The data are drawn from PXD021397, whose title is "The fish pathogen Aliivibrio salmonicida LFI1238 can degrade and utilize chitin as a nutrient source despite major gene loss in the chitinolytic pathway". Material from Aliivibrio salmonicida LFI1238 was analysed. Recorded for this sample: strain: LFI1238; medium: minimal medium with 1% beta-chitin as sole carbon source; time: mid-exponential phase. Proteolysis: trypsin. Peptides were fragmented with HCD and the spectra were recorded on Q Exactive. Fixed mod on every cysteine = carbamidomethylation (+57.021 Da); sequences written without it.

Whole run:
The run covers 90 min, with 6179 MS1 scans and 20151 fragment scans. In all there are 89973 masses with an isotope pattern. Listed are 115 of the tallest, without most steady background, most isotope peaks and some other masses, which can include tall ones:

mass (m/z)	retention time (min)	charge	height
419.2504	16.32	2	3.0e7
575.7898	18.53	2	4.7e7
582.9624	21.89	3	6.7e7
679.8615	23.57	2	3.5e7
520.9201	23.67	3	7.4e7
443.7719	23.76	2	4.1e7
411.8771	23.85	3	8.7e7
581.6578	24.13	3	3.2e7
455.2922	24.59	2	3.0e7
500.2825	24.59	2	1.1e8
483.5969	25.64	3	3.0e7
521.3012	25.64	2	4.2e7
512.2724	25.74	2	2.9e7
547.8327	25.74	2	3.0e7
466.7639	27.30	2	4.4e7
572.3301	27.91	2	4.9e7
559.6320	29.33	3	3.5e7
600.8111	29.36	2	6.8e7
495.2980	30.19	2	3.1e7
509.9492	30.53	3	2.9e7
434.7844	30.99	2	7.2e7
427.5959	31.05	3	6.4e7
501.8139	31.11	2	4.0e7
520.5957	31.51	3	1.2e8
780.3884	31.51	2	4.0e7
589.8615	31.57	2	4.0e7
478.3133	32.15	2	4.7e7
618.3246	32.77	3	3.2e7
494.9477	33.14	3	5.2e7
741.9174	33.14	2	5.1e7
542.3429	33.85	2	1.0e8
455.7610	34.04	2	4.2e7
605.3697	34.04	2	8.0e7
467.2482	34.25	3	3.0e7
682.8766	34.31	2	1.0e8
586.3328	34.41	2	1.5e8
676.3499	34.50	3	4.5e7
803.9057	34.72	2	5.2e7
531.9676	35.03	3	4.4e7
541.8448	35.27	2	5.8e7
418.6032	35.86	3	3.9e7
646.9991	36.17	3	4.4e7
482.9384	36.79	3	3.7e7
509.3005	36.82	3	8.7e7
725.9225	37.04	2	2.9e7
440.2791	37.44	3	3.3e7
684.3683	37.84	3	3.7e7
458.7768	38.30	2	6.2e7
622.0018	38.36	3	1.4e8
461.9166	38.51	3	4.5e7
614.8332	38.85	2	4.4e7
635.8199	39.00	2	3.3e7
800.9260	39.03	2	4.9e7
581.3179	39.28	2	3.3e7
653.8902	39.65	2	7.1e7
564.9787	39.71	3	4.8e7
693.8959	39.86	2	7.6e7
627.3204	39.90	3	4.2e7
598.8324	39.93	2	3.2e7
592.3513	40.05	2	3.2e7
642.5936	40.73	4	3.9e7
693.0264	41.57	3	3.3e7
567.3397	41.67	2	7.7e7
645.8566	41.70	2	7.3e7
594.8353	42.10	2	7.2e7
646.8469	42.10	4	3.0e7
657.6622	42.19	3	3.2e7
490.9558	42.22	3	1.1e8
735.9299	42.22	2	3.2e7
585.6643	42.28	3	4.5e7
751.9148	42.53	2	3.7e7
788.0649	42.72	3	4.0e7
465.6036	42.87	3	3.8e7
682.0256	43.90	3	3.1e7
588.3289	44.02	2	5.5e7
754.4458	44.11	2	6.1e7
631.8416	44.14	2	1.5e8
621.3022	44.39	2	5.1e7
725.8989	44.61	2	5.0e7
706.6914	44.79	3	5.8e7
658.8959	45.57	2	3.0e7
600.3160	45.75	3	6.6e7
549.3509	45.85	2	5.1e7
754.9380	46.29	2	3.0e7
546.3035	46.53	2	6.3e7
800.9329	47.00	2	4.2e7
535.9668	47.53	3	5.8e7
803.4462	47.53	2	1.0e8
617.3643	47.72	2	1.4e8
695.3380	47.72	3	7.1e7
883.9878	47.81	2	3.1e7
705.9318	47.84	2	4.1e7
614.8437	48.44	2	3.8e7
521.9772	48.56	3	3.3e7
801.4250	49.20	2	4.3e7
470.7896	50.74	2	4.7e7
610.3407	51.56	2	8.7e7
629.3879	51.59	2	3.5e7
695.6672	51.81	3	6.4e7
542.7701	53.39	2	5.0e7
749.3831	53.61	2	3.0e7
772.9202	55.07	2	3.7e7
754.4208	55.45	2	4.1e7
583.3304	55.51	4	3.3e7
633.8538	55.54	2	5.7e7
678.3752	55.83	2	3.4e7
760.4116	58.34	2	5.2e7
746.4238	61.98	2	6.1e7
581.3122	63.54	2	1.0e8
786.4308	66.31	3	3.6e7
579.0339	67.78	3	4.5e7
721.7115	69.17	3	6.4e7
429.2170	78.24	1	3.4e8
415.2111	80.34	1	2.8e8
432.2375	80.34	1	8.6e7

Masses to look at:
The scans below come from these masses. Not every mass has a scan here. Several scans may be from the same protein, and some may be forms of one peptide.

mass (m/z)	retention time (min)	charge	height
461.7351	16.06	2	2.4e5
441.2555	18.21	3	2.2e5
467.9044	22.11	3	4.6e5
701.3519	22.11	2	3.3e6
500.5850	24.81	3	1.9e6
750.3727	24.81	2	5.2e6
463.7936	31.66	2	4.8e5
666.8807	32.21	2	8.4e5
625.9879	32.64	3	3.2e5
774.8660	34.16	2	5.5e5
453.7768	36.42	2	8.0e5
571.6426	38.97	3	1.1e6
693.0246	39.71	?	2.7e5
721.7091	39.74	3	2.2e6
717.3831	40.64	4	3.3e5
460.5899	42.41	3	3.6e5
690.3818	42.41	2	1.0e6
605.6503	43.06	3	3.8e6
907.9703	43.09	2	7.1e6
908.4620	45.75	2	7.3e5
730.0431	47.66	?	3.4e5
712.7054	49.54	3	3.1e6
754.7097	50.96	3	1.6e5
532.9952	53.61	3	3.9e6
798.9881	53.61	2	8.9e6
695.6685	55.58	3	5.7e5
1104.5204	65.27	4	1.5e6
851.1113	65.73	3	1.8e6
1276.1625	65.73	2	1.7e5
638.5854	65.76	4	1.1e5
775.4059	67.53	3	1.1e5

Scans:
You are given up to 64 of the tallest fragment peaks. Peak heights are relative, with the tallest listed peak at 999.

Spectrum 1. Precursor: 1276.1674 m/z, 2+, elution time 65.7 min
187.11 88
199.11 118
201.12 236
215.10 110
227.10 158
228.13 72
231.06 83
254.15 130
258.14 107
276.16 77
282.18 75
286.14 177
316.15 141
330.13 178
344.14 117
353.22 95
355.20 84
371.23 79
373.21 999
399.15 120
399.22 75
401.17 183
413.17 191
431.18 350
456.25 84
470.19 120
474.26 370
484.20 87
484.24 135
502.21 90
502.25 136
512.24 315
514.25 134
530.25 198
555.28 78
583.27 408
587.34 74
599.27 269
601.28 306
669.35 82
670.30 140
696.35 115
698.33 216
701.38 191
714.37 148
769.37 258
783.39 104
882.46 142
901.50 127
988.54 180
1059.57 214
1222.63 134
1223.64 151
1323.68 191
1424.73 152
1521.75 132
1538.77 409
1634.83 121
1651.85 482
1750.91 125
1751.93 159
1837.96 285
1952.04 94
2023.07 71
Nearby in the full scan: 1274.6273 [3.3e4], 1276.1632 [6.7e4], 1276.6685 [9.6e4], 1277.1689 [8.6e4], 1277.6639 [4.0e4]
Rank 1: SLDDVALSVINTTYASSLNLTPEK
How sure: 0.99
Next best: none
Source protein: Lipoprotein (metQ, B6EHZ4)
Interpreted peaks: y2 +EK (276.16), y3 +P (373.21), y4 +T (474.26), y5 +L (587.34), y6 +N (701.38), y8 +SL (901.50), y9 +S (988.54), y10 +A (1059.57), y11 +Y (1222.63), y12 +T (1323.68), y13 +T (1424.73), y14 +N (1538.77), y15 +I (1651.85), y16 +V (1750.91), y17 +S (1837.96), b2 +SL (201.12), b3 +D (316.15), b4 +D (431.18), b5 +V (530.25), b6 +A (601.28), b7 +L (714.37), y2-H2O (258.14), y3-H2O (355.20), y4-H2O (456.25), y14-NH3 (1521.75), y15-NH3 (1634.83), y23-H2O++ (1223.64), b4-H2O (413.17), b5-H2O (512.24), b6-H2O (583.27), b7-H2O (696.35), b8-H2O (783.39), b9-H2O (882.46), a5 (502.25), internal SV (187.11), internal TP (199.11), internal DV (215.10), internal PE (227.10), internal IN (228.13), internal DD (231.06), internal DVA (286.14), internal DDV (330.13), internal LDD (344.14), internal VALS (371.23), internal DVAL (399.22), internal DDVA (401.17), y16 isotope (1751.93)

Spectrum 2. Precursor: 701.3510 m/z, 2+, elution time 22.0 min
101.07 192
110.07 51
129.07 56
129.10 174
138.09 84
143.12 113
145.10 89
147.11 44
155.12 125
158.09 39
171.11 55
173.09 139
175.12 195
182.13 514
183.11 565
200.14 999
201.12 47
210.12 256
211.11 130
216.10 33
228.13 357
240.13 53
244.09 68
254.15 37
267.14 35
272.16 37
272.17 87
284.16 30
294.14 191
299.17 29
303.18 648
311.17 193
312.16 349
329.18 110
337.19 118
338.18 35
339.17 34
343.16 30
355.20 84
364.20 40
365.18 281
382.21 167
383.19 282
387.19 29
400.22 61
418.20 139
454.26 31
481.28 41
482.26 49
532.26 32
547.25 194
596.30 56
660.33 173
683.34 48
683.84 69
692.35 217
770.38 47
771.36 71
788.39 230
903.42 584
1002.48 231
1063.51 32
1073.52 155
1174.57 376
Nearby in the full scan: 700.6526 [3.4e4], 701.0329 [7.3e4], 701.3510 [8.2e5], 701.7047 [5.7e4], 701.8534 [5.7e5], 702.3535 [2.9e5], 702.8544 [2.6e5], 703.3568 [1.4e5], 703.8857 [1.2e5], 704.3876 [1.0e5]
Rank 1: QVTAVDQIEDGAR
How sure: 0.99
Next best: none
Source protein: Lipoprotein (metQ, B6EHZ4)
Interpreted peaks: y1 +R (175.12), y3 +GA (303.18), y4 +D (418.20), y5 +E (547.25), y6 +I (660.33), y7 +Q (788.39), y8 +D (903.42), y9 +V (1002.48), y10 +A (1073.52), y11 +T (1174.57), b2 +QV (228.13), b3 +T (329.18), b4 +A (400.22), y1-NH3 (158.09), y7-H2O (770.38), y7-NH3 (771.36), b2-H2O (210.12), b2-NH3 (211.11), b3-H2O (311.17), b3-NH3 (312.16), b4-H2O (382.21), b4-NH3 (383.19), b5-H2O (481.28), b5-NH3 (482.26), b6-H2O (596.30), a1 (101.07), a2 (200.14), parent-H2O++ (692.35), internal GA (129.07), internal AV-CO (143.12), internal TA-CO (145.10), internal AV (171.11), internal TA (173.09), internal VT-H2O (183.11), internal VT (201.12), internal DQ-CO (216.10), internal DQ (244.09), internal VTA-H2O (254.15), internal VTA (272.16), internal VDQ (343.16), internal TAVD (387.19)

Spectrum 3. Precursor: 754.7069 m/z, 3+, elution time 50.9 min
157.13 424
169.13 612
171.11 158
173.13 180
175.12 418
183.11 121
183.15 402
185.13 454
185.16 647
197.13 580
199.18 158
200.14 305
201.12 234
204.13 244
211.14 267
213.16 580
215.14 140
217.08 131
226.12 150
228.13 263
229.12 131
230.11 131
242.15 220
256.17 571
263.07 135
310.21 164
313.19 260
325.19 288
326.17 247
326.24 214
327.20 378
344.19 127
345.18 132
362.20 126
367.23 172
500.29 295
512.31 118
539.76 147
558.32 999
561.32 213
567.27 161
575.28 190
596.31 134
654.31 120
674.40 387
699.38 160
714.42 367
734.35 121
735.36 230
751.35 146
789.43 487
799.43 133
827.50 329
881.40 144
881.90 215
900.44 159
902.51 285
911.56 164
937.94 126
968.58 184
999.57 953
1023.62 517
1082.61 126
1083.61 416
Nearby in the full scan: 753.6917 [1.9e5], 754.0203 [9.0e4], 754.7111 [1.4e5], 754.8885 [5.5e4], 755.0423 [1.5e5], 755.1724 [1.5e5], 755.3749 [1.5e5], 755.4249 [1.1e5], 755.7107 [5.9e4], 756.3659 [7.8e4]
Rank 1: NLMHASVFM(+15.99)DTPLDICLLR
How sure: 0.99
Next best: none
Source protein: Uridine kinase (udk, B6EIY7)
Interpreted peaks: y1 +R (175.12), y4 +CLL (561.32), y5 +I (674.40), y6 +D (789.43), y7 +L (902.51), y8 +P (999.57), y8++ (500.29), b2 +NL (228.13), b5 +MHA (567.27), b6 +S (654.31), b8 +VF (900.44), b7-H2O (735.36), a2 (200.14), internal PLD (326.17)
Probable co-eluting peptide: VIIAGAGGAAHLPGM(+15.99)AAAFTSIPVLGVPVQSK, charge 4, m/z 754.92; its peaks: b2 (213.16), b3 (326.24), y3 (362.20), y5 (558.32), y7 (714.42), y8 (827.50), y10 (1023.62)

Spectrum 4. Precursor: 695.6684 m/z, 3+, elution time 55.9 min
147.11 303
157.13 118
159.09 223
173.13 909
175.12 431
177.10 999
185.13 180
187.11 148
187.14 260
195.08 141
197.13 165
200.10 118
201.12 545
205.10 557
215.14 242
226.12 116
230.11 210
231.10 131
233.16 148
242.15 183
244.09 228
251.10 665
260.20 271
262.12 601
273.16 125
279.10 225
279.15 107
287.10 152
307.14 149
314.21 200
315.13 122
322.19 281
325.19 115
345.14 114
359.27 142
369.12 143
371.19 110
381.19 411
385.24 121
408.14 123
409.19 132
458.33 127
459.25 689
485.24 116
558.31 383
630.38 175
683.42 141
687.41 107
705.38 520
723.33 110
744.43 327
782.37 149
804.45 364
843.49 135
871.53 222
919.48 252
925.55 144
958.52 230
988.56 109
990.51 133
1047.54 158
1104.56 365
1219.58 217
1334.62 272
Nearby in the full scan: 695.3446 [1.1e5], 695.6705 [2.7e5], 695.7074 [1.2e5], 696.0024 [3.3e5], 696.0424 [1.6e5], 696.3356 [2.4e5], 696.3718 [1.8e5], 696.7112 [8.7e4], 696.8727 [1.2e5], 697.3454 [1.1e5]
Rank 1: none found

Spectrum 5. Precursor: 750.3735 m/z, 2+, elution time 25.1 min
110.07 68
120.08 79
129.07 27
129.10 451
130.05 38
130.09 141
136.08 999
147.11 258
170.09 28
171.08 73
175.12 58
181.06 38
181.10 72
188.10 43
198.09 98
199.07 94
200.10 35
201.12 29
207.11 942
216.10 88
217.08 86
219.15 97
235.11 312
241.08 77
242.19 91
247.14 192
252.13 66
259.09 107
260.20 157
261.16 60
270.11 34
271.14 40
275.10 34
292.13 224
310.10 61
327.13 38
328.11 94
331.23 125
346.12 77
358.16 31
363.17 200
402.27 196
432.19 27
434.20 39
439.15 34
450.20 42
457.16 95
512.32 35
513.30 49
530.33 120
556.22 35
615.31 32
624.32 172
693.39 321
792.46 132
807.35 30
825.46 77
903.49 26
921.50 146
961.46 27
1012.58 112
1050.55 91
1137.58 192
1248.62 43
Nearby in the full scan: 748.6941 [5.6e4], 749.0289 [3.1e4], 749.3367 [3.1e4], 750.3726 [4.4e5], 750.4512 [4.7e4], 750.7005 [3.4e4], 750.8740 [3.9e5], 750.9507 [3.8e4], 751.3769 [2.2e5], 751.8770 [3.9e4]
Rank 1: AYQSEEVYQAALK
How sure: 0.99
Next best: none
Source protein: Lipoprotein (metQ, B6EHZ4)
Interpreted peaks: y1 +K (147.11), y2 +L (260.20), y3 +A (331.23), y4 +A (402.27), y5 +Q (530.33), y6 +Y (693.39), y7 +V (792.46), y8 +E (921.50), y9 +E (1050.55), y10 +S (1137.58), b2 +AY (235.11), b3 +Q (363.17), b4 +S (450.20), b7 +EEV (807.35), y1-H2O (129.10), y1-NH3 (130.09), y2-H2O (242.19), y5-NH3 (513.30), y8-H2O (903.49), y11-NH3 (1248.62), y11-H2O++ (624.32), b4-H2O (432.19), a2 (207.11), internal QS-CO (188.10), internal QS-H2O (198.09), internal SE-H2O (199.07), internal QA (200.10), internal QS (216.10), internal SE (217.08), internal EE-H2O (241.08), internal EE (259.09), internal QAA (271.14), internal YQ (292.13), internal SEE-H2O (328.11), internal SEE (346.12), internal EEV (358.16), internal YQAA (434.20), imm Y (136.08)

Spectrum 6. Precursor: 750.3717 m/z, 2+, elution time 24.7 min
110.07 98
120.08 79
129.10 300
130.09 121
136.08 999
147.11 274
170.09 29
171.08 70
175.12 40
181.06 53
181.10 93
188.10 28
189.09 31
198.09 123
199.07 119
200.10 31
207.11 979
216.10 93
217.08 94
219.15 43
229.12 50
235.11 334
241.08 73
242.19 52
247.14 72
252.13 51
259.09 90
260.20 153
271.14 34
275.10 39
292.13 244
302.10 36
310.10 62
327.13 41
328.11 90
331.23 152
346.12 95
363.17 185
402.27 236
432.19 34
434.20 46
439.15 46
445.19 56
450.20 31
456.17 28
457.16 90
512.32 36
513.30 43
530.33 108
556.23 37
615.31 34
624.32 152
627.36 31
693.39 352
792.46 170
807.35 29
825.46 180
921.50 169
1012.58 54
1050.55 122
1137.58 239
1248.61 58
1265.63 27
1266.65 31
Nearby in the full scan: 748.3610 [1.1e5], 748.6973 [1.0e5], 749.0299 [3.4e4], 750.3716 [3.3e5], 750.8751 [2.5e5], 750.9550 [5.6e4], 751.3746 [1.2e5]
Same precursor as scan 5 and at about the same time. The peaks in common include that scan's y3, y4, y5, y6, y7, y8, y9 and y10.
Rank 1: AYQSEEVYQAALK
How sure: 0.99
Next best: none
Source protein: Lipoprotein (metQ, B6EHZ4)
Interpreted peaks: y1 +K (147.11), y2 +L (260.20), y3 +A (331.23), y4 +A (402.27), y5 +Q (530.33), y6 +Y (693.39), y7 +V (792.46), y8 +E (921.50), y9 +E (1050.55), y10 +S (1137.58), y11 +Q (1265.63), b2 +AY (235.11), b3 +Q (363.17), b4 +S (450.20), b7 +EEV (807.35), y1-H2O (129.10), y1-NH3 (130.09), y2-H2O (242.19), y5-NH3 (513.30), y11-NH3 (1248.61), y11-H2O++ (624.32), b4-H2O (432.19), a2 (207.11), internal QS-CO (188.10), internal SE-CO (189.09), internal QS-H2O (198.09), internal SE-H2O (199.07), internal QA (200.10), internal QS (216.10), internal SE (217.08), internal EV (229.12), internal EE-H2O (241.08), internal EE (259.09), internal QAA (271.14), internal YQ (292.13), internal SEE-H2O (328.11), internal SEE (346.12), internal YQAA (434.20), internal SEEV (445.19), imm Y (136.08), y11 isotope (1266.65)

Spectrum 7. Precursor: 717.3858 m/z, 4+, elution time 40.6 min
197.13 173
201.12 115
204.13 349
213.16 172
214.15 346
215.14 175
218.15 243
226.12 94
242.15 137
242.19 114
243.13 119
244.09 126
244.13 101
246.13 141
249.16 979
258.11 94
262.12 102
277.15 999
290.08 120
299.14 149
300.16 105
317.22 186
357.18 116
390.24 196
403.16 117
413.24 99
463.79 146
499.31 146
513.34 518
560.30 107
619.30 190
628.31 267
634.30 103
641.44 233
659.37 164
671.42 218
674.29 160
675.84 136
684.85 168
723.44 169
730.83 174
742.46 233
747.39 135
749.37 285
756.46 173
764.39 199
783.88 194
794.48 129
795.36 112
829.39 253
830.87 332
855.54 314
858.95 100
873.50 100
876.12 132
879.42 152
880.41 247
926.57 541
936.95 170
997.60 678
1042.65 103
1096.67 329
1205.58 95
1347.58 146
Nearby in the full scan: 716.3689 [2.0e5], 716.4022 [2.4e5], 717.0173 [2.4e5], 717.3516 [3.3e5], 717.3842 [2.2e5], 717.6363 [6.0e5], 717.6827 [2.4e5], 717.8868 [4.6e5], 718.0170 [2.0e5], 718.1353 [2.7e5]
Rank 1: IKGEAHNQEFTIECIVAGLDKPVIGK
How sure: 0.99
Next best: none
Source protein: Ribonuclease 3 (rnc, B6EKM9)
Interpreted peaks: y2 +GK (204.13), y3 +I (317.22), y5 +PV (513.34), y6 +K (641.44), y7 +D (756.46), y9 +GL (926.57), y9++ (463.79), y10 +A (997.60), y10++ (499.31), y11 +V (1096.67), b2 +IK (242.19), b11++ (628.31), b12++ +I (684.85), b13++ +E (749.37), b14++ +C (829.39), b11-H2O++ (619.30), b12-H2O++ (675.84), internal AGL (242.15), internal GEA (258.11), internal AGLD (357.18), internal IEC (403.16)

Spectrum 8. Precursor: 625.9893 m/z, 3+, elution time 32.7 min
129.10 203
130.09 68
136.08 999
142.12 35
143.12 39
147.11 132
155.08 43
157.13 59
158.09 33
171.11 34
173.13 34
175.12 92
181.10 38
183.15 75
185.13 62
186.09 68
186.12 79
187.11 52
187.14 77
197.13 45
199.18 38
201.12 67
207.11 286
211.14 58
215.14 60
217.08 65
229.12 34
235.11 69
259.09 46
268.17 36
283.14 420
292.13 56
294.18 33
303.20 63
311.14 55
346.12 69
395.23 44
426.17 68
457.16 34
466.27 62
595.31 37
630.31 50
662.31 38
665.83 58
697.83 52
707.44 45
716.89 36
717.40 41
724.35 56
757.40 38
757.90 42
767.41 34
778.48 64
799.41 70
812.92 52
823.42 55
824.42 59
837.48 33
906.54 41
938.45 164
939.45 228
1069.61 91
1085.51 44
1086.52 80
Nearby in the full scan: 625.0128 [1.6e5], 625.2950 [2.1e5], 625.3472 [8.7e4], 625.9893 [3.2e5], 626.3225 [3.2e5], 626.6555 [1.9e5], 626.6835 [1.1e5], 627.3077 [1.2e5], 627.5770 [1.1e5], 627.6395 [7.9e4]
Against scan 5, this peptide measures about 376.21 Da heavier. Recurring here: scan 5's b2 and y1. Shifted by that mass: that scan's y3 to 707.44 (y6 here), y4 to 778.48 (y7 here), y5 to 906.54 (y8 here), y6 to 1069.61 (y9 here).
Rank 1: AYQSEEVYQAALKTFK
How sure: 0.99
Next best: none
Source protein: Lipoprotein (metQ, B6EHZ4)
Interpreted peaks: y1 +K (147.11), y2 +F (294.18), y3 +T (395.23), y6 +ALK (707.44), y7 +A (778.48), y8 +Q (906.54), y9 +Y (1069.61), y13++ (757.40), b2 +AY (235.11), y1-H2O (129.10), y1-NH3 (130.09), y14-NH3++ (812.92), a2 (207.11), internal SEE (346.12), imm Y (136.08), y13++ isotope (757.90)
Probable co-eluting peptide: YFDVEEYGVK, charge 2, m/z 624.79; its peaks: y3 (303.20), b2 (311.14), b3 (426.17), y4 (466.27), y5 (595.31), y6 (724.35), y7 (823.42), y8 (938.45), y9 (1085.51)

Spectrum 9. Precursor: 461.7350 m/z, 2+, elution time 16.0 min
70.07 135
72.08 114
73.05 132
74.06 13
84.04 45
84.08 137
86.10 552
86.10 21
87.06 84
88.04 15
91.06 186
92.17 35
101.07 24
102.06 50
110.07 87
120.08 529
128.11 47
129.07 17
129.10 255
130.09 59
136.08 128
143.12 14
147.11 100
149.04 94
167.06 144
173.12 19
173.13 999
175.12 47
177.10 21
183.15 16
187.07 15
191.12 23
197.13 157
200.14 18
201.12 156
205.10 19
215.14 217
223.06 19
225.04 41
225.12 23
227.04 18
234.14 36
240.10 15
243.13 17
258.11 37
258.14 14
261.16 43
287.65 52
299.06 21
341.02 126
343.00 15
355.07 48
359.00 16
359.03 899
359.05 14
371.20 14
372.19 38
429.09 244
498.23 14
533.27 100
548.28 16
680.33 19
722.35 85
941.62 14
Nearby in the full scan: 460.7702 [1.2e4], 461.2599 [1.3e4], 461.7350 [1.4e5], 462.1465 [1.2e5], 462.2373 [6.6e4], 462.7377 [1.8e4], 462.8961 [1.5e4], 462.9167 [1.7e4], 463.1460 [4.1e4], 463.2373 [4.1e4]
Rank 1: SIGFEQNK
How sure: 0.98
Next best: none
Source protein: Pyrimidine/purine nucleoside phosphorylase (ppnP, B6ERS6)
Interpreted peaks: y1 +K (147.11), y2 +N (261.16), y6 (722.35), b2 +SI (201.12), b3 +G (258.14), y1-H2O (129.10), y1-NH3 (130.09), y3-H2O (371.20), y3-NH3 (372.19), a2 (173.13), imm E-H2O (84.04), imm K-NH3 (84.08), imm L/I (86.10), imm N (87.06), imm Q (101.07), imm E (102.06), imm F (120.08)

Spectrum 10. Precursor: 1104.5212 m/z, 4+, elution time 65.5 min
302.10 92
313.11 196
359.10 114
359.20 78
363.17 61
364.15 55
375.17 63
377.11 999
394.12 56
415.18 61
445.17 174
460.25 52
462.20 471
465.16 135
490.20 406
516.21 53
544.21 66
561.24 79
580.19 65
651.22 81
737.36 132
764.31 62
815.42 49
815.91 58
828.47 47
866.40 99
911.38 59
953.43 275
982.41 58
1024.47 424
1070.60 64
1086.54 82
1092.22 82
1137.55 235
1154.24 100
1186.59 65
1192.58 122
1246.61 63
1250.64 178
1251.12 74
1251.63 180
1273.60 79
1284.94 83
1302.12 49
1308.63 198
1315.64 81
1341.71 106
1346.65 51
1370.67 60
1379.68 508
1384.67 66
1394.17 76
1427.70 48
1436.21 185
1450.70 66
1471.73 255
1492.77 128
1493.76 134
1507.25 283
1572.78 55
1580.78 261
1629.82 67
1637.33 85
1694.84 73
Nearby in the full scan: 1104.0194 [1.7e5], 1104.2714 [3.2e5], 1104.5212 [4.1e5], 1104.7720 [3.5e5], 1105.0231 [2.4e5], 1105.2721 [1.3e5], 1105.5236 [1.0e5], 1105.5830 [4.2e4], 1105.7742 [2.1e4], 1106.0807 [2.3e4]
Rank 1: none found

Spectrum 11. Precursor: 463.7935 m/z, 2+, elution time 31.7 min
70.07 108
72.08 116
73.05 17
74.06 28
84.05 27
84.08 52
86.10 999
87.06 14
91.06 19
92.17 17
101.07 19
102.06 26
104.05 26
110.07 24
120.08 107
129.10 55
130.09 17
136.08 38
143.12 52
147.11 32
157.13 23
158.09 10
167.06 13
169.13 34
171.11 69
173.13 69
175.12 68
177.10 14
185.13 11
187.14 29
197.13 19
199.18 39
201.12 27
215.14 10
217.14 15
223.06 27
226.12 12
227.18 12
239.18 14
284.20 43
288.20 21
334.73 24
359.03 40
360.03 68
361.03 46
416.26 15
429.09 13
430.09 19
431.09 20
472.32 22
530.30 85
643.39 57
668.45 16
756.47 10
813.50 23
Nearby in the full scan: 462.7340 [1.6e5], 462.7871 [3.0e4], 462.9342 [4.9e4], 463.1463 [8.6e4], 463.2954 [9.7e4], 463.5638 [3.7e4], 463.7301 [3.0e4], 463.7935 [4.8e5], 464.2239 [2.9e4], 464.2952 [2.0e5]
Rank 1: LGLLNQLR
How sure: 0.99
Next best: none
Source protein: Polar flagellar FlgN, putative chaperone (flgN, B6EJH3)
Interpreted peaks: y1 +R (175.12), y2 +L (288.20), y3 +Q (416.26), y4 +N (530.30), y5 +L (643.39), y6 +L (756.47), y7 +G (813.50), b2 +LG (171.11), b3 +L (284.20), y1-NH3 (158.09), a2 (143.12), internal LL-CO (199.18), internal LL (227.18), imm Q-NH3 (84.05), imm L/I (86.10), imm N (87.06), imm Q (101.07)

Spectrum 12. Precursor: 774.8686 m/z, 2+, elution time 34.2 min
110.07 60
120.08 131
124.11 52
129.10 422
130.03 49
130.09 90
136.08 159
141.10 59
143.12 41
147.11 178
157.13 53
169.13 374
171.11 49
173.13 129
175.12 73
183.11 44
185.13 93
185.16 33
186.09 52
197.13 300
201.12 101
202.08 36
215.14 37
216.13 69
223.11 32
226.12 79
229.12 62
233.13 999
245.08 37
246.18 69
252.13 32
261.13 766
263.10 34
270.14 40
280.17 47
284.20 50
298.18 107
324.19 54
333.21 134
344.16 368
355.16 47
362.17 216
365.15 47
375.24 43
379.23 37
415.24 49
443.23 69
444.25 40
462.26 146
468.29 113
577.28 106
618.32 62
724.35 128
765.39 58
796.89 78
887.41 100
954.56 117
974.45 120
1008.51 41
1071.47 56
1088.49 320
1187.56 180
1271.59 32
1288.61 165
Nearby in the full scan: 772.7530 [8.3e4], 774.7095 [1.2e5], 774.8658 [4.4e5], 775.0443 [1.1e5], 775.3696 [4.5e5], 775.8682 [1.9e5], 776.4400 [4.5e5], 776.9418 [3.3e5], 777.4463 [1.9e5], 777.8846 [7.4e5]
Rank 1: M(+15.99)LTVNSYFDESVK
How sure: 0.99
Next best: none
Source protein: Pyrimidine/purine nucleoside phosphorylase (ppnP, B6ERS6)
Interpreted peaks: y1 +K (147.11), y2 +V (246.18), y3 +S (333.21), y4 +E (462.26), y5 +D (577.28), y6 +F (724.35), y7 +Y (887.41), y8 +S (974.45), y9 +N (1088.49), y10 +V (1187.56), y11 +T (1288.61), b2 +M(+15.99)L (261.13), b3 +T (362.17), y1-H2O (129.10), y1-NH3 (130.09), y4-H2O (444.25), y9-NH3 (1071.47), b2-CH4SO (197.13), b3-CH4SO (298.18), b3-H2O (344.16), b4-H2O (443.23), a2 (233.13), internal TV-CO (173.13), internal TV-H2O (183.11), internal TV (201.12), internal NS (202.08), internal LT (215.14), internal DE (245.08), internal FD (263.10), internal NSY (365.15), imm F (120.08), imm Y (136.08)

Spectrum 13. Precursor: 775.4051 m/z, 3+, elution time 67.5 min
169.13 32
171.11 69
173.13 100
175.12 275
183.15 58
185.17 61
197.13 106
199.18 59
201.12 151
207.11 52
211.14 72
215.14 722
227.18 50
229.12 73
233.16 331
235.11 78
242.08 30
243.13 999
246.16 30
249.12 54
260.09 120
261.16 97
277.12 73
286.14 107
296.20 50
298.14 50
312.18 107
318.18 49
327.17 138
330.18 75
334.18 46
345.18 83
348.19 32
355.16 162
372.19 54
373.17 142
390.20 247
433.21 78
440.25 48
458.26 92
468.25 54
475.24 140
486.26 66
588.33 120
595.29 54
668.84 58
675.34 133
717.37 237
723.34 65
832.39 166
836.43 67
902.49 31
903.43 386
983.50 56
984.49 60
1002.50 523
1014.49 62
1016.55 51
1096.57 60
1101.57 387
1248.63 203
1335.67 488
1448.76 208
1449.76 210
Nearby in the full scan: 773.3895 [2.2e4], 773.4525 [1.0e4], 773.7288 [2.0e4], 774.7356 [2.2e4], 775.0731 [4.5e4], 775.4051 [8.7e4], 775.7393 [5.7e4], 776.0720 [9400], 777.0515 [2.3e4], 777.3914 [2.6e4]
Rank 1: LEFLGDSILSFVVADELYHR isolated at M+1
How sure: 0.99
Next best: none
Source protein: Ribonuclease 3 (rnc, B6EKM9)
Interpreted peaks: y1 +R (175.12), y2 +H (312.18), y3 +Y (475.24), y4 +L (588.33), y5 +E (717.37), y6 +D (832.39), y7 +A (903.43), y8 +V (1002.50), y9 +V (1101.57), y10 +F (1248.63), y11 +S (1335.67), y12 +L (1448.76), b2 +LE (243.13), b3 +F (390.20), b6 +LGD (675.34), y8-H2O (984.49), b3-H2O (372.19), a2 (215.14), internal LG (171.11), internal SI-CO (173.13), internal IL-CO (199.18), internal SI (201.12), internal SF-CO (207.11), internal IL (227.18), internal FL-CO (233.16), internal SF (235.11), internal GDS-H2O (242.08), internal EF-CO (249.12), internal GDS (260.09), internal FL (261.16), internal EF (277.12), internal LGD (286.14), internal FLG (318.18), internal LSF-H2O (330.18), internal SFV (334.18), internal LSF (348.19), internal LGDS (373.17), internal FLGD (433.21), y12 isotope (1449.76)

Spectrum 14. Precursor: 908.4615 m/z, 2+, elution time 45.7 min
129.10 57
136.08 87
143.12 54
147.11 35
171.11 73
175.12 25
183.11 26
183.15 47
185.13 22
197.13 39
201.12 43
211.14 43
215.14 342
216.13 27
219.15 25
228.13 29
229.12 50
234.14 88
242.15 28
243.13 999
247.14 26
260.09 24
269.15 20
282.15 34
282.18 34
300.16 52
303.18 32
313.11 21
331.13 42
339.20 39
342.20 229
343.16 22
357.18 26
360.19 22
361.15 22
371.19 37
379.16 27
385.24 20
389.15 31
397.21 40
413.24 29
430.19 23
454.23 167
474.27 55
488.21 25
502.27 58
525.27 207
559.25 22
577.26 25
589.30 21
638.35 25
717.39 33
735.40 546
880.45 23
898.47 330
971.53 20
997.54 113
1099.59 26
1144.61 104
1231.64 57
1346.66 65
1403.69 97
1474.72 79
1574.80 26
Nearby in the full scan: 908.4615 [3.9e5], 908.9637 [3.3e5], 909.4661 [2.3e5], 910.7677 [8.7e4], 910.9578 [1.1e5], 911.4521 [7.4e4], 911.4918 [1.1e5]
Rank 1: IEVAGN(+0.98)SFVYPIAGYSK
How sure: 0.99
Next best: none
Source protein: Lipoprotein (metQ, B6EHZ4)
Interpreted peaks: y1 +K (147.11), y2 +S (234.14), y3 +Y (397.21), y4 +G (454.23), y5 +A (525.27), y6 +I (638.35), y7 +P (735.40), y8 +Y (898.47), y9 +V (997.54), y10 +F (1144.61), y11 +S (1231.64), y12 +N(+0.98) (1346.66), y13 +G (1403.69), y14 +A (1474.72), b2 +IE (243.13), b3 +V (342.20), b4 +A (413.24), y1-H2O (129.10), y2-H2O (216.13), y7-H2O (717.39), y8-H2O (880.45), a2 (215.14), a4 (385.24), internal VA-CO (143.12), internal VA (171.11), internal PI-CO (183.15), internal IA (185.13), internal EV-CO (201.12), internal PI (211.14), internal FV-CO (219.15), internal VAG (228.13), internal EV (229.12), internal IAG (242.15), internal FV (247.14), internal GN(+0.98)S (260.09), internal EVA-H2O (282.15), internal PIA (282.18), internal EVA (300.16), internal AGN(+0.98)S (331.13), internal PIAG (339.20), internal VAGN(+0.98) (343.16), internal EVAG (357.18), internal VYP (360.19), internal AGYS (379.16), internal PIAGY (502.27), internal PIAGYS (589.30), imm Y (136.08)

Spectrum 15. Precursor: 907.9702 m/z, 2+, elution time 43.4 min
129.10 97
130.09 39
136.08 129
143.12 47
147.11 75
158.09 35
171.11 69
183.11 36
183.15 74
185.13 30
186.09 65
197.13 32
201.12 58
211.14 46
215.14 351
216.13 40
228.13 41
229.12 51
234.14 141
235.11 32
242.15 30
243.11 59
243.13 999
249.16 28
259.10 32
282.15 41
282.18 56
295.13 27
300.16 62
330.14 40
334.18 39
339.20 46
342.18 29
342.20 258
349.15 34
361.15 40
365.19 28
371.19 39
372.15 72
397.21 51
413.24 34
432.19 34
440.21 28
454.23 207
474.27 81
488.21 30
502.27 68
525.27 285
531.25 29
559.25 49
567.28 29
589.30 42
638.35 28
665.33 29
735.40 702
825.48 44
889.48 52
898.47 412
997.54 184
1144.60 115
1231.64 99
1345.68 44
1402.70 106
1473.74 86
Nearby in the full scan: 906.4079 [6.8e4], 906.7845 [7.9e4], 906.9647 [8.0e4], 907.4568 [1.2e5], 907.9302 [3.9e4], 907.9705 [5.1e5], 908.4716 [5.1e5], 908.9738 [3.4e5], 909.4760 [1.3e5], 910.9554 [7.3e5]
Relative to scan 14, this peptide measures about 0.98 Da lighter. The peaks in common include scan 14's y4, y5, y6, y7, y8, y9, y10 and y11. Moved by the same mass: that scan's y12 to 1345.68, y13 to 1402.70, y14 to 1473.74.
Rank 1: IEVAGNSFVYPIAGYSK
How sure: 0.99
Next best: none
Source protein: Lipoprotein (metQ, B6EHZ4)
Interpreted peaks: y1 +K (147.11), y2 +S (234.14), y3 +Y (397.21), y4 +G (454.23), y5 +A (525.27), y6 +I (638.35), y7 +P (735.40), y8 +Y (898.47), y9 +V (997.54), y10 +F (1144.60), y11 +S (1231.64), y12 +N (1345.68), y13 +G (1402.70), y14 +A (1473.74), b2 +IE (243.13), b3 +V (342.20), b4 +A (413.24), y1-H2O (129.10), y1-NH3 (130.09), y2-H2O (216.13), b6-NH3 (567.28), a2 (215.14), internal VA-CO (143.12), internal VA (171.11), internal PI-CO (183.15), internal IA (185.13), internal EV-CO (201.12), internal PI (211.14), internal VAG (228.13), internal EV (229.12), internal SF (235.11), internal IAG (242.15), internal AGN (243.11), internal GNS (259.10), internal EVA-H2O (282.15), internal PIA (282.18), internal EVA (300.16), internal AGNS (330.14), internal SFV (334.18), internal PIAG (339.20), internal VAGN (342.18), internal NSF (349.15), internal PIAGY (502.27), internal PIAGYS (589.30), imm Y (136.08)

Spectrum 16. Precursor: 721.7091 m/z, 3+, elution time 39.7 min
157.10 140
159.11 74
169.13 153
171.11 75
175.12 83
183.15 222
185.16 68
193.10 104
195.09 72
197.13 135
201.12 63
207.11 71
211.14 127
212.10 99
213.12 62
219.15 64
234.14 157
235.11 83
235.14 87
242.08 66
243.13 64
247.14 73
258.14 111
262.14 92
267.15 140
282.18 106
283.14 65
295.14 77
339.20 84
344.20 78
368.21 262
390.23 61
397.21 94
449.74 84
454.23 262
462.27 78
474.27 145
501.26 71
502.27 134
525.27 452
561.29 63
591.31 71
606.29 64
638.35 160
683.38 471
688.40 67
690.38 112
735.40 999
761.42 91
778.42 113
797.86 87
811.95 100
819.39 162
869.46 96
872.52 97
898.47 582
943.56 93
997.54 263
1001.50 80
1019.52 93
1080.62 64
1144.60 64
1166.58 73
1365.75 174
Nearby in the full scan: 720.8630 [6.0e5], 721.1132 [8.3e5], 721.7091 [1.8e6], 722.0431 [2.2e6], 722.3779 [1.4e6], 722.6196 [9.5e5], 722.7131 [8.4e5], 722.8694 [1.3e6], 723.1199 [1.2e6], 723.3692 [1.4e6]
Compared with scan 15, this peptide measures about 348.18 Da heavier. Recurring here: scan 15's y3, y4, y5, y6, y7, y8, y9 and y10. Moved by the same mass: that scan's b2 to 591.31 (b5 here), b3 to 690.38 (b6 here), b4 to 761.42 (b7 here).
Rank 1: GYKIEVAGNSFVYPIAGYSK
How sure: 0.99
Next best: none
Source protein: Lipoprotein (metQ, B6EHZ4)
Interpreted peaks: y2 +SK (234.14), y3 +Y (397.21), y4 +G (454.23), y5 +A (525.27), y6 +I (638.35), y7 +P (735.40), y7++ (368.21), y8 +Y (898.47), y8++ (449.74), y9 +V (997.54), y10 +F (1144.60), b4 (462.27), b5 +E (591.31), b6 +V (690.38), b7 +A (761.42), b10 +GNS (1019.52), b11 +F (1166.58), b10-H2O (1001.50), b10-H2O++ (501.26), a2 (193.10), internal VA (171.11), internal PI-CO (183.15), internal SF-CO (207.11), internal PI (211.14), internal FV-CO (219.15), internal SF (235.11), internal IE (243.13), internal FV (247.14), internal PIA (282.18), internal PIAG (339.20), internal PIAGY (502.27)
Probable co-eluting peptide: GVTPVFFDESADSGLPSTHAAINALKDK, charge 4, m/z 722.62; its peaks: b2 (157.10), b3 (258.14), y2 (262.14), y3 (390.23), y6 (688.40), y8 (872.52), y9 (943.56), y10 (1080.62), y13 (1365.75)

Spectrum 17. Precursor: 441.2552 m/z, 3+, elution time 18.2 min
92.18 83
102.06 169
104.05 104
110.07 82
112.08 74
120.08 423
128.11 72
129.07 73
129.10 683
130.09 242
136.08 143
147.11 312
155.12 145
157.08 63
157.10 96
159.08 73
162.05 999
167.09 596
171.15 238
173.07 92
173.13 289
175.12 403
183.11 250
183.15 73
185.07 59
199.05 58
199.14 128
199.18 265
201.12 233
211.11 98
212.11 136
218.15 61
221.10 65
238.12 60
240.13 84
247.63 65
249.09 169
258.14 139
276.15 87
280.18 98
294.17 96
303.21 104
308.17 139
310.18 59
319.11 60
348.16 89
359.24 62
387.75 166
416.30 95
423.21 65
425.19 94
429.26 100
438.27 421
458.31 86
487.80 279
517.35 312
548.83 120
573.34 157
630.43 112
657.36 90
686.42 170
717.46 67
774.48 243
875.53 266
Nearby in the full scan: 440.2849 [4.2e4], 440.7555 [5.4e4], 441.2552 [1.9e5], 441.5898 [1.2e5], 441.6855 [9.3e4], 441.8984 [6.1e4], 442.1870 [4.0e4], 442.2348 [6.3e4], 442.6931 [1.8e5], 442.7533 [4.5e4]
Rank 1: M(+15.99)TVVTGSLTIKR
How sure: 0.99
Next best: none
Source protein: Pyrimidine/purine nucleoside phosphorylase (ppnP, B6ERS6)
Interpreted peaks: y1 +R (175.12), y2 +K (303.21), y3 +I (416.30), y4 +T (517.35), y5 +L (630.43), y6 +S (717.46), y6++ (359.24), y7 +G (774.48), y7++ (387.75), y8 +T (875.53), y8++ (438.27), y9++ +V (487.80), b2 +M(+15.99)T (249.09), b3 +V (348.16), y8-H2O++ (429.26), a2 (221.10), internal VTG-H2O (240.13), internal VTG (258.14), imm M (104.05)

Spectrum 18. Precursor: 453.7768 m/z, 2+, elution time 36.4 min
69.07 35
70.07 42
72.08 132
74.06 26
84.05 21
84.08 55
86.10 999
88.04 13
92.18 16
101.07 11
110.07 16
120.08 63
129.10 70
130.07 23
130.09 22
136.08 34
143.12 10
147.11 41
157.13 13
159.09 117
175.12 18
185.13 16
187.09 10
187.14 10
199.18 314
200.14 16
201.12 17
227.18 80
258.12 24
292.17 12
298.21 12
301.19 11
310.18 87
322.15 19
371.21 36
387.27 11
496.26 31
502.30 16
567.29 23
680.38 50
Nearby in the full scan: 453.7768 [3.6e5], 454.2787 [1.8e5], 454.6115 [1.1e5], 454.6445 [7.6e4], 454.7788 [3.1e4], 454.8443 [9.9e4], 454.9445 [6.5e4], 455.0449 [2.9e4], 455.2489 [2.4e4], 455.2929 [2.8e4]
Rank 1: IILAWYK
How sure: 0.99
Next best: none
Source protein: Ribonuclease 3 (rnc, B6EKM9)
Interpreted peaks: y1 +K (147.11), y2 +Y (310.18), y3 +W (496.26), y4 +A (567.29), y5 +L (680.38), b2 +II (227.18), y1-H2O (129.10), y1-NH3 (130.09), y2-H2O (292.17), a2 (199.18), internal LA-CO (157.13), internal LA (185.13), internal AW (258.12), internal ILA (298.21), internal LAW (371.21), imm K-NH3 (84.08), imm L/I (86.10), imm Y (136.08), imm W (159.09)

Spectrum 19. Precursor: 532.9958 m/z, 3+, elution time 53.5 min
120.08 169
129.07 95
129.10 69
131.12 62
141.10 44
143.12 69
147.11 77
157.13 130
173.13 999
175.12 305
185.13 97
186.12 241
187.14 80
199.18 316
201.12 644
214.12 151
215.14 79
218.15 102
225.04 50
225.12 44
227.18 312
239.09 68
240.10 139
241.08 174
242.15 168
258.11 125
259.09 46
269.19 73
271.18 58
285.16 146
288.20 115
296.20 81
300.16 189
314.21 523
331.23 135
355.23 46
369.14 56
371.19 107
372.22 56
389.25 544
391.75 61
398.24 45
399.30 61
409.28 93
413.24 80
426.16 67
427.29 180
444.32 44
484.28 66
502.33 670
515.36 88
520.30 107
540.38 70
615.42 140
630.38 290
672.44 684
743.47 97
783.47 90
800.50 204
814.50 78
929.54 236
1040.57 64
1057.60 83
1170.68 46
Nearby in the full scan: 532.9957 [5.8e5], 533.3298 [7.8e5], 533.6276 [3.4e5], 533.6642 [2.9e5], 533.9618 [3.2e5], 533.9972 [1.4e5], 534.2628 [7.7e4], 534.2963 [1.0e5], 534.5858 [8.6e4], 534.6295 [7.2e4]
Rank 1: SLLLLQEQGLITLR
How sure: 0.99
Next best: none
Source protein: Lipoprotein (metQ, B6EHZ4)
Interpreted peaks: y1 +R (175.12), y2 +L (288.20), y3 +T (389.25), y4 +I (502.33), y5 +L (615.42), y6 +G (672.44), y7 +Q (800.50), y8 +E (929.54), y9 +Q (1057.60), y10 +L (1170.68), b2 +SL (201.12), b3 +L (314.21), b4 +L (427.29), b5 +L (540.38), y2-NH3 (271.18), y3-NH3 (372.22), y3-H2O++ (186.12), y7-NH3 (783.47), y7-H2O++ (391.75), y9-NH3 (1040.57), y9-H2O++ (520.30), b3-H2O (296.20), b4-H2O (409.28), a2 (173.13), a4 (399.30), internal IT-CO (187.14), internal LL-CO (199.18), internal IT (215.14), internal LL (227.18), internal QE-H2O (240.10), internal LQ (242.15), internal QE (258.11), internal LLQ (355.23), internal LQE (371.19), internal LLQE (484.28)
Probable co-eluting peptide: NVALEEQAIDAILAK, charge 3, m/z 533.30; its peaks: y1 (147.11), b2 (214.12), y2 (218.15), b3 (285.16), y3 (331.23), b4 (398.24), y4 (444.32), y5 (515.36), y6 (630.38), y7 (743.47), y8 (814.50)

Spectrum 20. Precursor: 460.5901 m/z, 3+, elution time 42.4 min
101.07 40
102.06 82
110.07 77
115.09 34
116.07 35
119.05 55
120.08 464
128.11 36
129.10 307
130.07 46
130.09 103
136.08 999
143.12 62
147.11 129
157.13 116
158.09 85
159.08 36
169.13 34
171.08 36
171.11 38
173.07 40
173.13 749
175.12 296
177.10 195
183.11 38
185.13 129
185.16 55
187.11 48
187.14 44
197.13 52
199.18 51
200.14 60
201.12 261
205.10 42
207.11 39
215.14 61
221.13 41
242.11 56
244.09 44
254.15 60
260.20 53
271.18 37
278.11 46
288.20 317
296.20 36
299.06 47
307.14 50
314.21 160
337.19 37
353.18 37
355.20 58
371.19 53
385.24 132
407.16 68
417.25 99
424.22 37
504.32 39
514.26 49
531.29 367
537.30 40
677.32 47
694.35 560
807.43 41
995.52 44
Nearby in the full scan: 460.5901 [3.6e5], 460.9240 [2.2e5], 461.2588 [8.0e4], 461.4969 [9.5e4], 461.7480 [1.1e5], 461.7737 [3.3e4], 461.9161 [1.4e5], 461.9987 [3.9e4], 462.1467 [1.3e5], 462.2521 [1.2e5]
Rank 1: SLIASTIYNELR
How sure: 0.99
Next best: none
Source protein: Uridine kinase (udk, B6EIY7)
Interpreted peaks: y1 +R (175.12), y2 +L (288.20), y3 +E (417.25), y4 +N (531.29), y5 +Y (694.35), y6 +I (807.43), y8 +ST (995.52), b2 +SL (201.12), b3 +I (314.21), b4 +A (385.24), y1-NH3 (158.09), y2-NH3 (271.18), y4-NH3 (514.26), y5-NH3 (677.32), b2-H2O (183.11), b3-H2O (296.20), a2 (173.13), internal IA-CO (157.13), internal AS (159.08), internal IA (185.13), internal TI-CO (187.14), internal TI-H2O (197.13), internal TI (215.14), internal NE (244.09), internal YN (278.11), internal YNE (407.16), imm E (102.06), imm Y (136.08)

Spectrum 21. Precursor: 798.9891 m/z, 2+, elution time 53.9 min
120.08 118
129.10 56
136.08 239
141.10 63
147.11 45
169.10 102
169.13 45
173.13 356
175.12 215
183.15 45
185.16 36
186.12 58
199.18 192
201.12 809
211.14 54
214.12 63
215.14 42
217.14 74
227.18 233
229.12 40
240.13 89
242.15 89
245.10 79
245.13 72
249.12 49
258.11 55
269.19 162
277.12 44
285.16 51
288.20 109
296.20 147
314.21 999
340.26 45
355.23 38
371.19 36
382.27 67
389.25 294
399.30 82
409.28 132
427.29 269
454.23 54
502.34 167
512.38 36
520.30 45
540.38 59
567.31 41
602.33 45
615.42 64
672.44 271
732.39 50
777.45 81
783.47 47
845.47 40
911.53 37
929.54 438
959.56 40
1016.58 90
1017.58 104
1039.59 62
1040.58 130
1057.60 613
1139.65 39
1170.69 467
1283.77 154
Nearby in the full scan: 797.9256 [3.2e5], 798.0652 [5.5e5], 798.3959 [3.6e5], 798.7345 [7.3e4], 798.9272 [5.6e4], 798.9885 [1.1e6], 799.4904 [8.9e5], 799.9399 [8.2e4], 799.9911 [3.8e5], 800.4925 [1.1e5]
The same neutral mass as scan 19, in a different charge state and at about the same time. Recurring here: scan 19's y2, y3, y4, y5, y6, y8, y9 and y10.
Rank 1: SLLLLQEQGLITLR
How sure: 0.99
Next best: none
Source protein: Lipoprotein (metQ, B6EHZ4)
Interpreted peaks: y1 +R (175.12), y2 +L (288.20), y3 +T (389.25), y4 +I (502.34), y5 +L (615.42), y6 +G (672.44), y8 +EQ (929.54), y9 +Q (1057.60), y10 +L (1170.69), y11 +L (1283.77), b2 +SL (201.12), b3 +L (314.21), b4 +L (427.29), b5 +L (540.38), y7-NH3 (783.47), y8-H2O (911.53), y9-H2O (1039.59), y9-NH3 (1040.58), y9-H2O++ (520.30), b3-H2O (296.20), b4-H2O (409.28), a2 (173.13), a4 (399.30), a5 (512.38), internal LL-CO (199.18), internal IT (215.14), internal LL (227.18), internal LQ (242.15), internal QE (258.11), internal LLL (340.26), internal LLQ (355.23), internal LQE (371.19)

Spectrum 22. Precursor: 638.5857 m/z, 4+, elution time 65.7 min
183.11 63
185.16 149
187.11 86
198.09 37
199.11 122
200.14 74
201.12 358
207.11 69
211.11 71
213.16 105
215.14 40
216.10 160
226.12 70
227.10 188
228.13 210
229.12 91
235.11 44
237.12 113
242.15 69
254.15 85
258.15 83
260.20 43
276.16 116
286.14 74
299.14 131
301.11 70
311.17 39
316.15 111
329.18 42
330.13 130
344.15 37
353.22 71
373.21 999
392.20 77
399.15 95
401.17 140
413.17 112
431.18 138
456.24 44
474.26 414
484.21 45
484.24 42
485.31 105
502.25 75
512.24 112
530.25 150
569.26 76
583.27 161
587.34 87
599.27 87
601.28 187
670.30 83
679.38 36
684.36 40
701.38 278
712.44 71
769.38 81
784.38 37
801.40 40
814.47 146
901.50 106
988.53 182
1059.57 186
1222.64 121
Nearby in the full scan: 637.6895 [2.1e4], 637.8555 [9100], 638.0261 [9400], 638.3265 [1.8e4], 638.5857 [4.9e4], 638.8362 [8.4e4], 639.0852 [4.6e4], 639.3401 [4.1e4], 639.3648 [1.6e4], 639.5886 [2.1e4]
The same neutral mass as scan 1, at another charge and at about the same time. Shared peaks include scan 1's y3, y4, y5, y6, y8, y9, y10 and y11.
Rank 1: SLDDVALSVINTTYASSLNLTPEK
How sure: 0.99
Next best: none
Source protein: Lipoprotein (metQ, B6EHZ4)
Interpreted peaks: y2 +EK (276.16), y3 +P (373.21), y3++ (187.11), y4 +T (474.26), y5 +L (587.34), y6 +N (701.38), y7 +L (814.47), y8 +S (901.50), y9 +S (988.53), y10 +A (1059.57), y11 +Y (1222.64), b2 +SL (201.12), b3 +D (316.15), b4 +D (431.18), b5 +V (530.25), b6 +A (601.28), b8 +LS (801.40), y2-H2O (258.15), y4-H2O (456.24), y4-NH3++ (229.12), y6-NH3 (684.36), b2-H2O (183.11), b4-H2O (413.17), b5-H2O (512.24), b6-H2O (583.27), a5 (502.25), internal VI-CO (185.16), internal NT-H2O (198.09), internal TP (199.11), internal IN-CO (200.14), internal YA-CO (207.11), internal VI (213.16), internal LT (215.14), internal NT (216.10), internal PE (227.10), internal IN (228.13), internal YA (235.11), internal DVA (286.14), internal INT-H2O (311.17), internal INT (329.18), internal DDV (330.13), internal LDD (344.15), internal DDVA (401.17)

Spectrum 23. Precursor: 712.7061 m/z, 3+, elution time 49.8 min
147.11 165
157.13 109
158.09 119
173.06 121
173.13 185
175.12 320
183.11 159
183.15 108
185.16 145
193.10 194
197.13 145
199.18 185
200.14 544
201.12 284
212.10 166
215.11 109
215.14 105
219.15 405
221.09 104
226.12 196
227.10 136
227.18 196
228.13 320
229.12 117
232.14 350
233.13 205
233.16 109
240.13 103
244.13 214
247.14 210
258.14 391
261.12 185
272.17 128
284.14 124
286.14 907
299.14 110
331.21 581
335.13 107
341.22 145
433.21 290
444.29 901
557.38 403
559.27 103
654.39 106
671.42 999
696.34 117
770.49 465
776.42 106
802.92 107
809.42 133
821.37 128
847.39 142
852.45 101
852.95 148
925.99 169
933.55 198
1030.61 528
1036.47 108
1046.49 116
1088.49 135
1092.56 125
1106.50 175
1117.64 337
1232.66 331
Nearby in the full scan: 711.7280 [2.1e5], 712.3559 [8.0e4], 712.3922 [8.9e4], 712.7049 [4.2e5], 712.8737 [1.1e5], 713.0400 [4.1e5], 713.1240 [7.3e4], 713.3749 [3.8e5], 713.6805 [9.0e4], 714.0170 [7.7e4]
Rank 1: DGIFVEDKDSPYVNLIVGR
How sure: 0.99
Next best: none
Source protein: Lipoprotein (metQ, B6EHZ4)
Interpreted peaks: y1 +R (175.12), y2 +G (232.14), y3 +V (331.21), y4 +I (444.29), y5 +L (557.38), y6 +N (671.42), y7 +V (770.49), y8 +Y (933.55), y9 +P (1030.61), y10 +S (1117.64), y11 +D (1232.66), y14++ +EDK (802.92), y15++ +V (852.45), y16++ +F (925.99), b2 +DG (173.06), b3 +I (286.14), b4 +F (433.21), b10 (1106.50), y1-NH3 (158.09), y2-NH3 (215.11), y6-NH3 (654.39), b10-H2O (1088.49), a3 (258.14), internal LI-CO (199.18), internal NL-CO (200.14), internal VE-CO (201.12), internal FV-CO (219.15), internal LI (227.18), internal NL (228.13), internal VE (229.12), internal PY-CO (233.13), internal DK (244.13), internal FV (247.14), internal PY (261.12), internal NLI (341.22), y15++ isotope (852.95)

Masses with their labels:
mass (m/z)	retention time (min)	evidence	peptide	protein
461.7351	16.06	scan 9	SIGFEQNK	ppnP
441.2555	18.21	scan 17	M(+15.99)TVVTGSLTIKR	ppnP
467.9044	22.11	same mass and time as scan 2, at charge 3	QVTAVDQIEDGAR	metQ
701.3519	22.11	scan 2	QVTAVDQIEDGAR	metQ
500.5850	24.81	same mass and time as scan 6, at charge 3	AYQSEEVYQAALK	metQ
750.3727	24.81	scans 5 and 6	AYQSEEVYQAALK	metQ
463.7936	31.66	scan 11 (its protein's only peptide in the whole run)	LGLLNQLR	flgN (rests on one peptide)
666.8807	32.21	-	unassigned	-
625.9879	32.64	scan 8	AYQSEEVYQAALKTFK	metQ
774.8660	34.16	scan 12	M(+15.99)LTVNSYFDESVK	ppnP
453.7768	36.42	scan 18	IILAWYK	rnc
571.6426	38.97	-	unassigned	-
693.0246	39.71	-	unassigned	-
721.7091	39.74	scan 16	GYKIEVAGNSFVYPIAGYSK	metQ
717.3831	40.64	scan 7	IKGEAHNQEFTIECIVAGLDKPVIGK	rnc
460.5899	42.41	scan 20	SLIASTIYNELR	udk
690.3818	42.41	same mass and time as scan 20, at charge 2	SLIASTIYNELR	udk
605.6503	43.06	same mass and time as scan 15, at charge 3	IEVAGNSFVYPIAGYSK	metQ
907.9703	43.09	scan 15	IEVAGNSFVYPIAGYSK	metQ
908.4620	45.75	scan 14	IEVAGN(+0.98)SFVYPIAGYSK	metQ
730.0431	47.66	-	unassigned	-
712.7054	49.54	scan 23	DGIFVEDKDSPYVNLIVGR	metQ
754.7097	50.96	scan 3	NLMHASVFM(+15.99)DTPLDICLLR	udk
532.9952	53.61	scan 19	SLLLLQEQGLITLR	metQ
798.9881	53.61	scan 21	SLLLLQEQGLITLR	metQ
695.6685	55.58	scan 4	unassigned	-
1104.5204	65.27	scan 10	unassigned	-
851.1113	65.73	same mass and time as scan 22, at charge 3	SLDDVALSVINTTYASSLNLTPEK	metQ
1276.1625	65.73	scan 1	SLDDVALSVINTTYASSLNLTPEK	metQ
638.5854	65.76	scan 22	SLDDVALSVINTTYASSLNLTPEK	metQ
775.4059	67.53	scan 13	LEFLGDSILSFVVADELYHR isolated at M+1	rnc

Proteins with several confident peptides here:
- Scans 1, 2, 5, 6, 8, 14, 15, 16, 19, 21, 22 and 23: 8 peptides of Lipoprotein (metQ, B6EHZ4). These scans cover residues 100-132, 145-158, 190-232 and 247-262 of its 269 residues.
- Scans 3 and 20: 2 peptides of Uridine kinase (udk, B6EIY7). These scans cover residues 23-34 and 131-149 of its 215 residues.
- Scans 7, 13 and 18: 3 peptides of Ribonuclease 3 (rnc, B6EKM9). These scans cover residues 39-58, 134-140 and 178-203 of its 223 residues.
- Scans 9, 12 and 17: 3 peptides of Pyrimidine/purine nucleoside phosphorylase (ppnP, B6ERS6). These scans cover residues 1-21 and 44-55 of its 93 residues.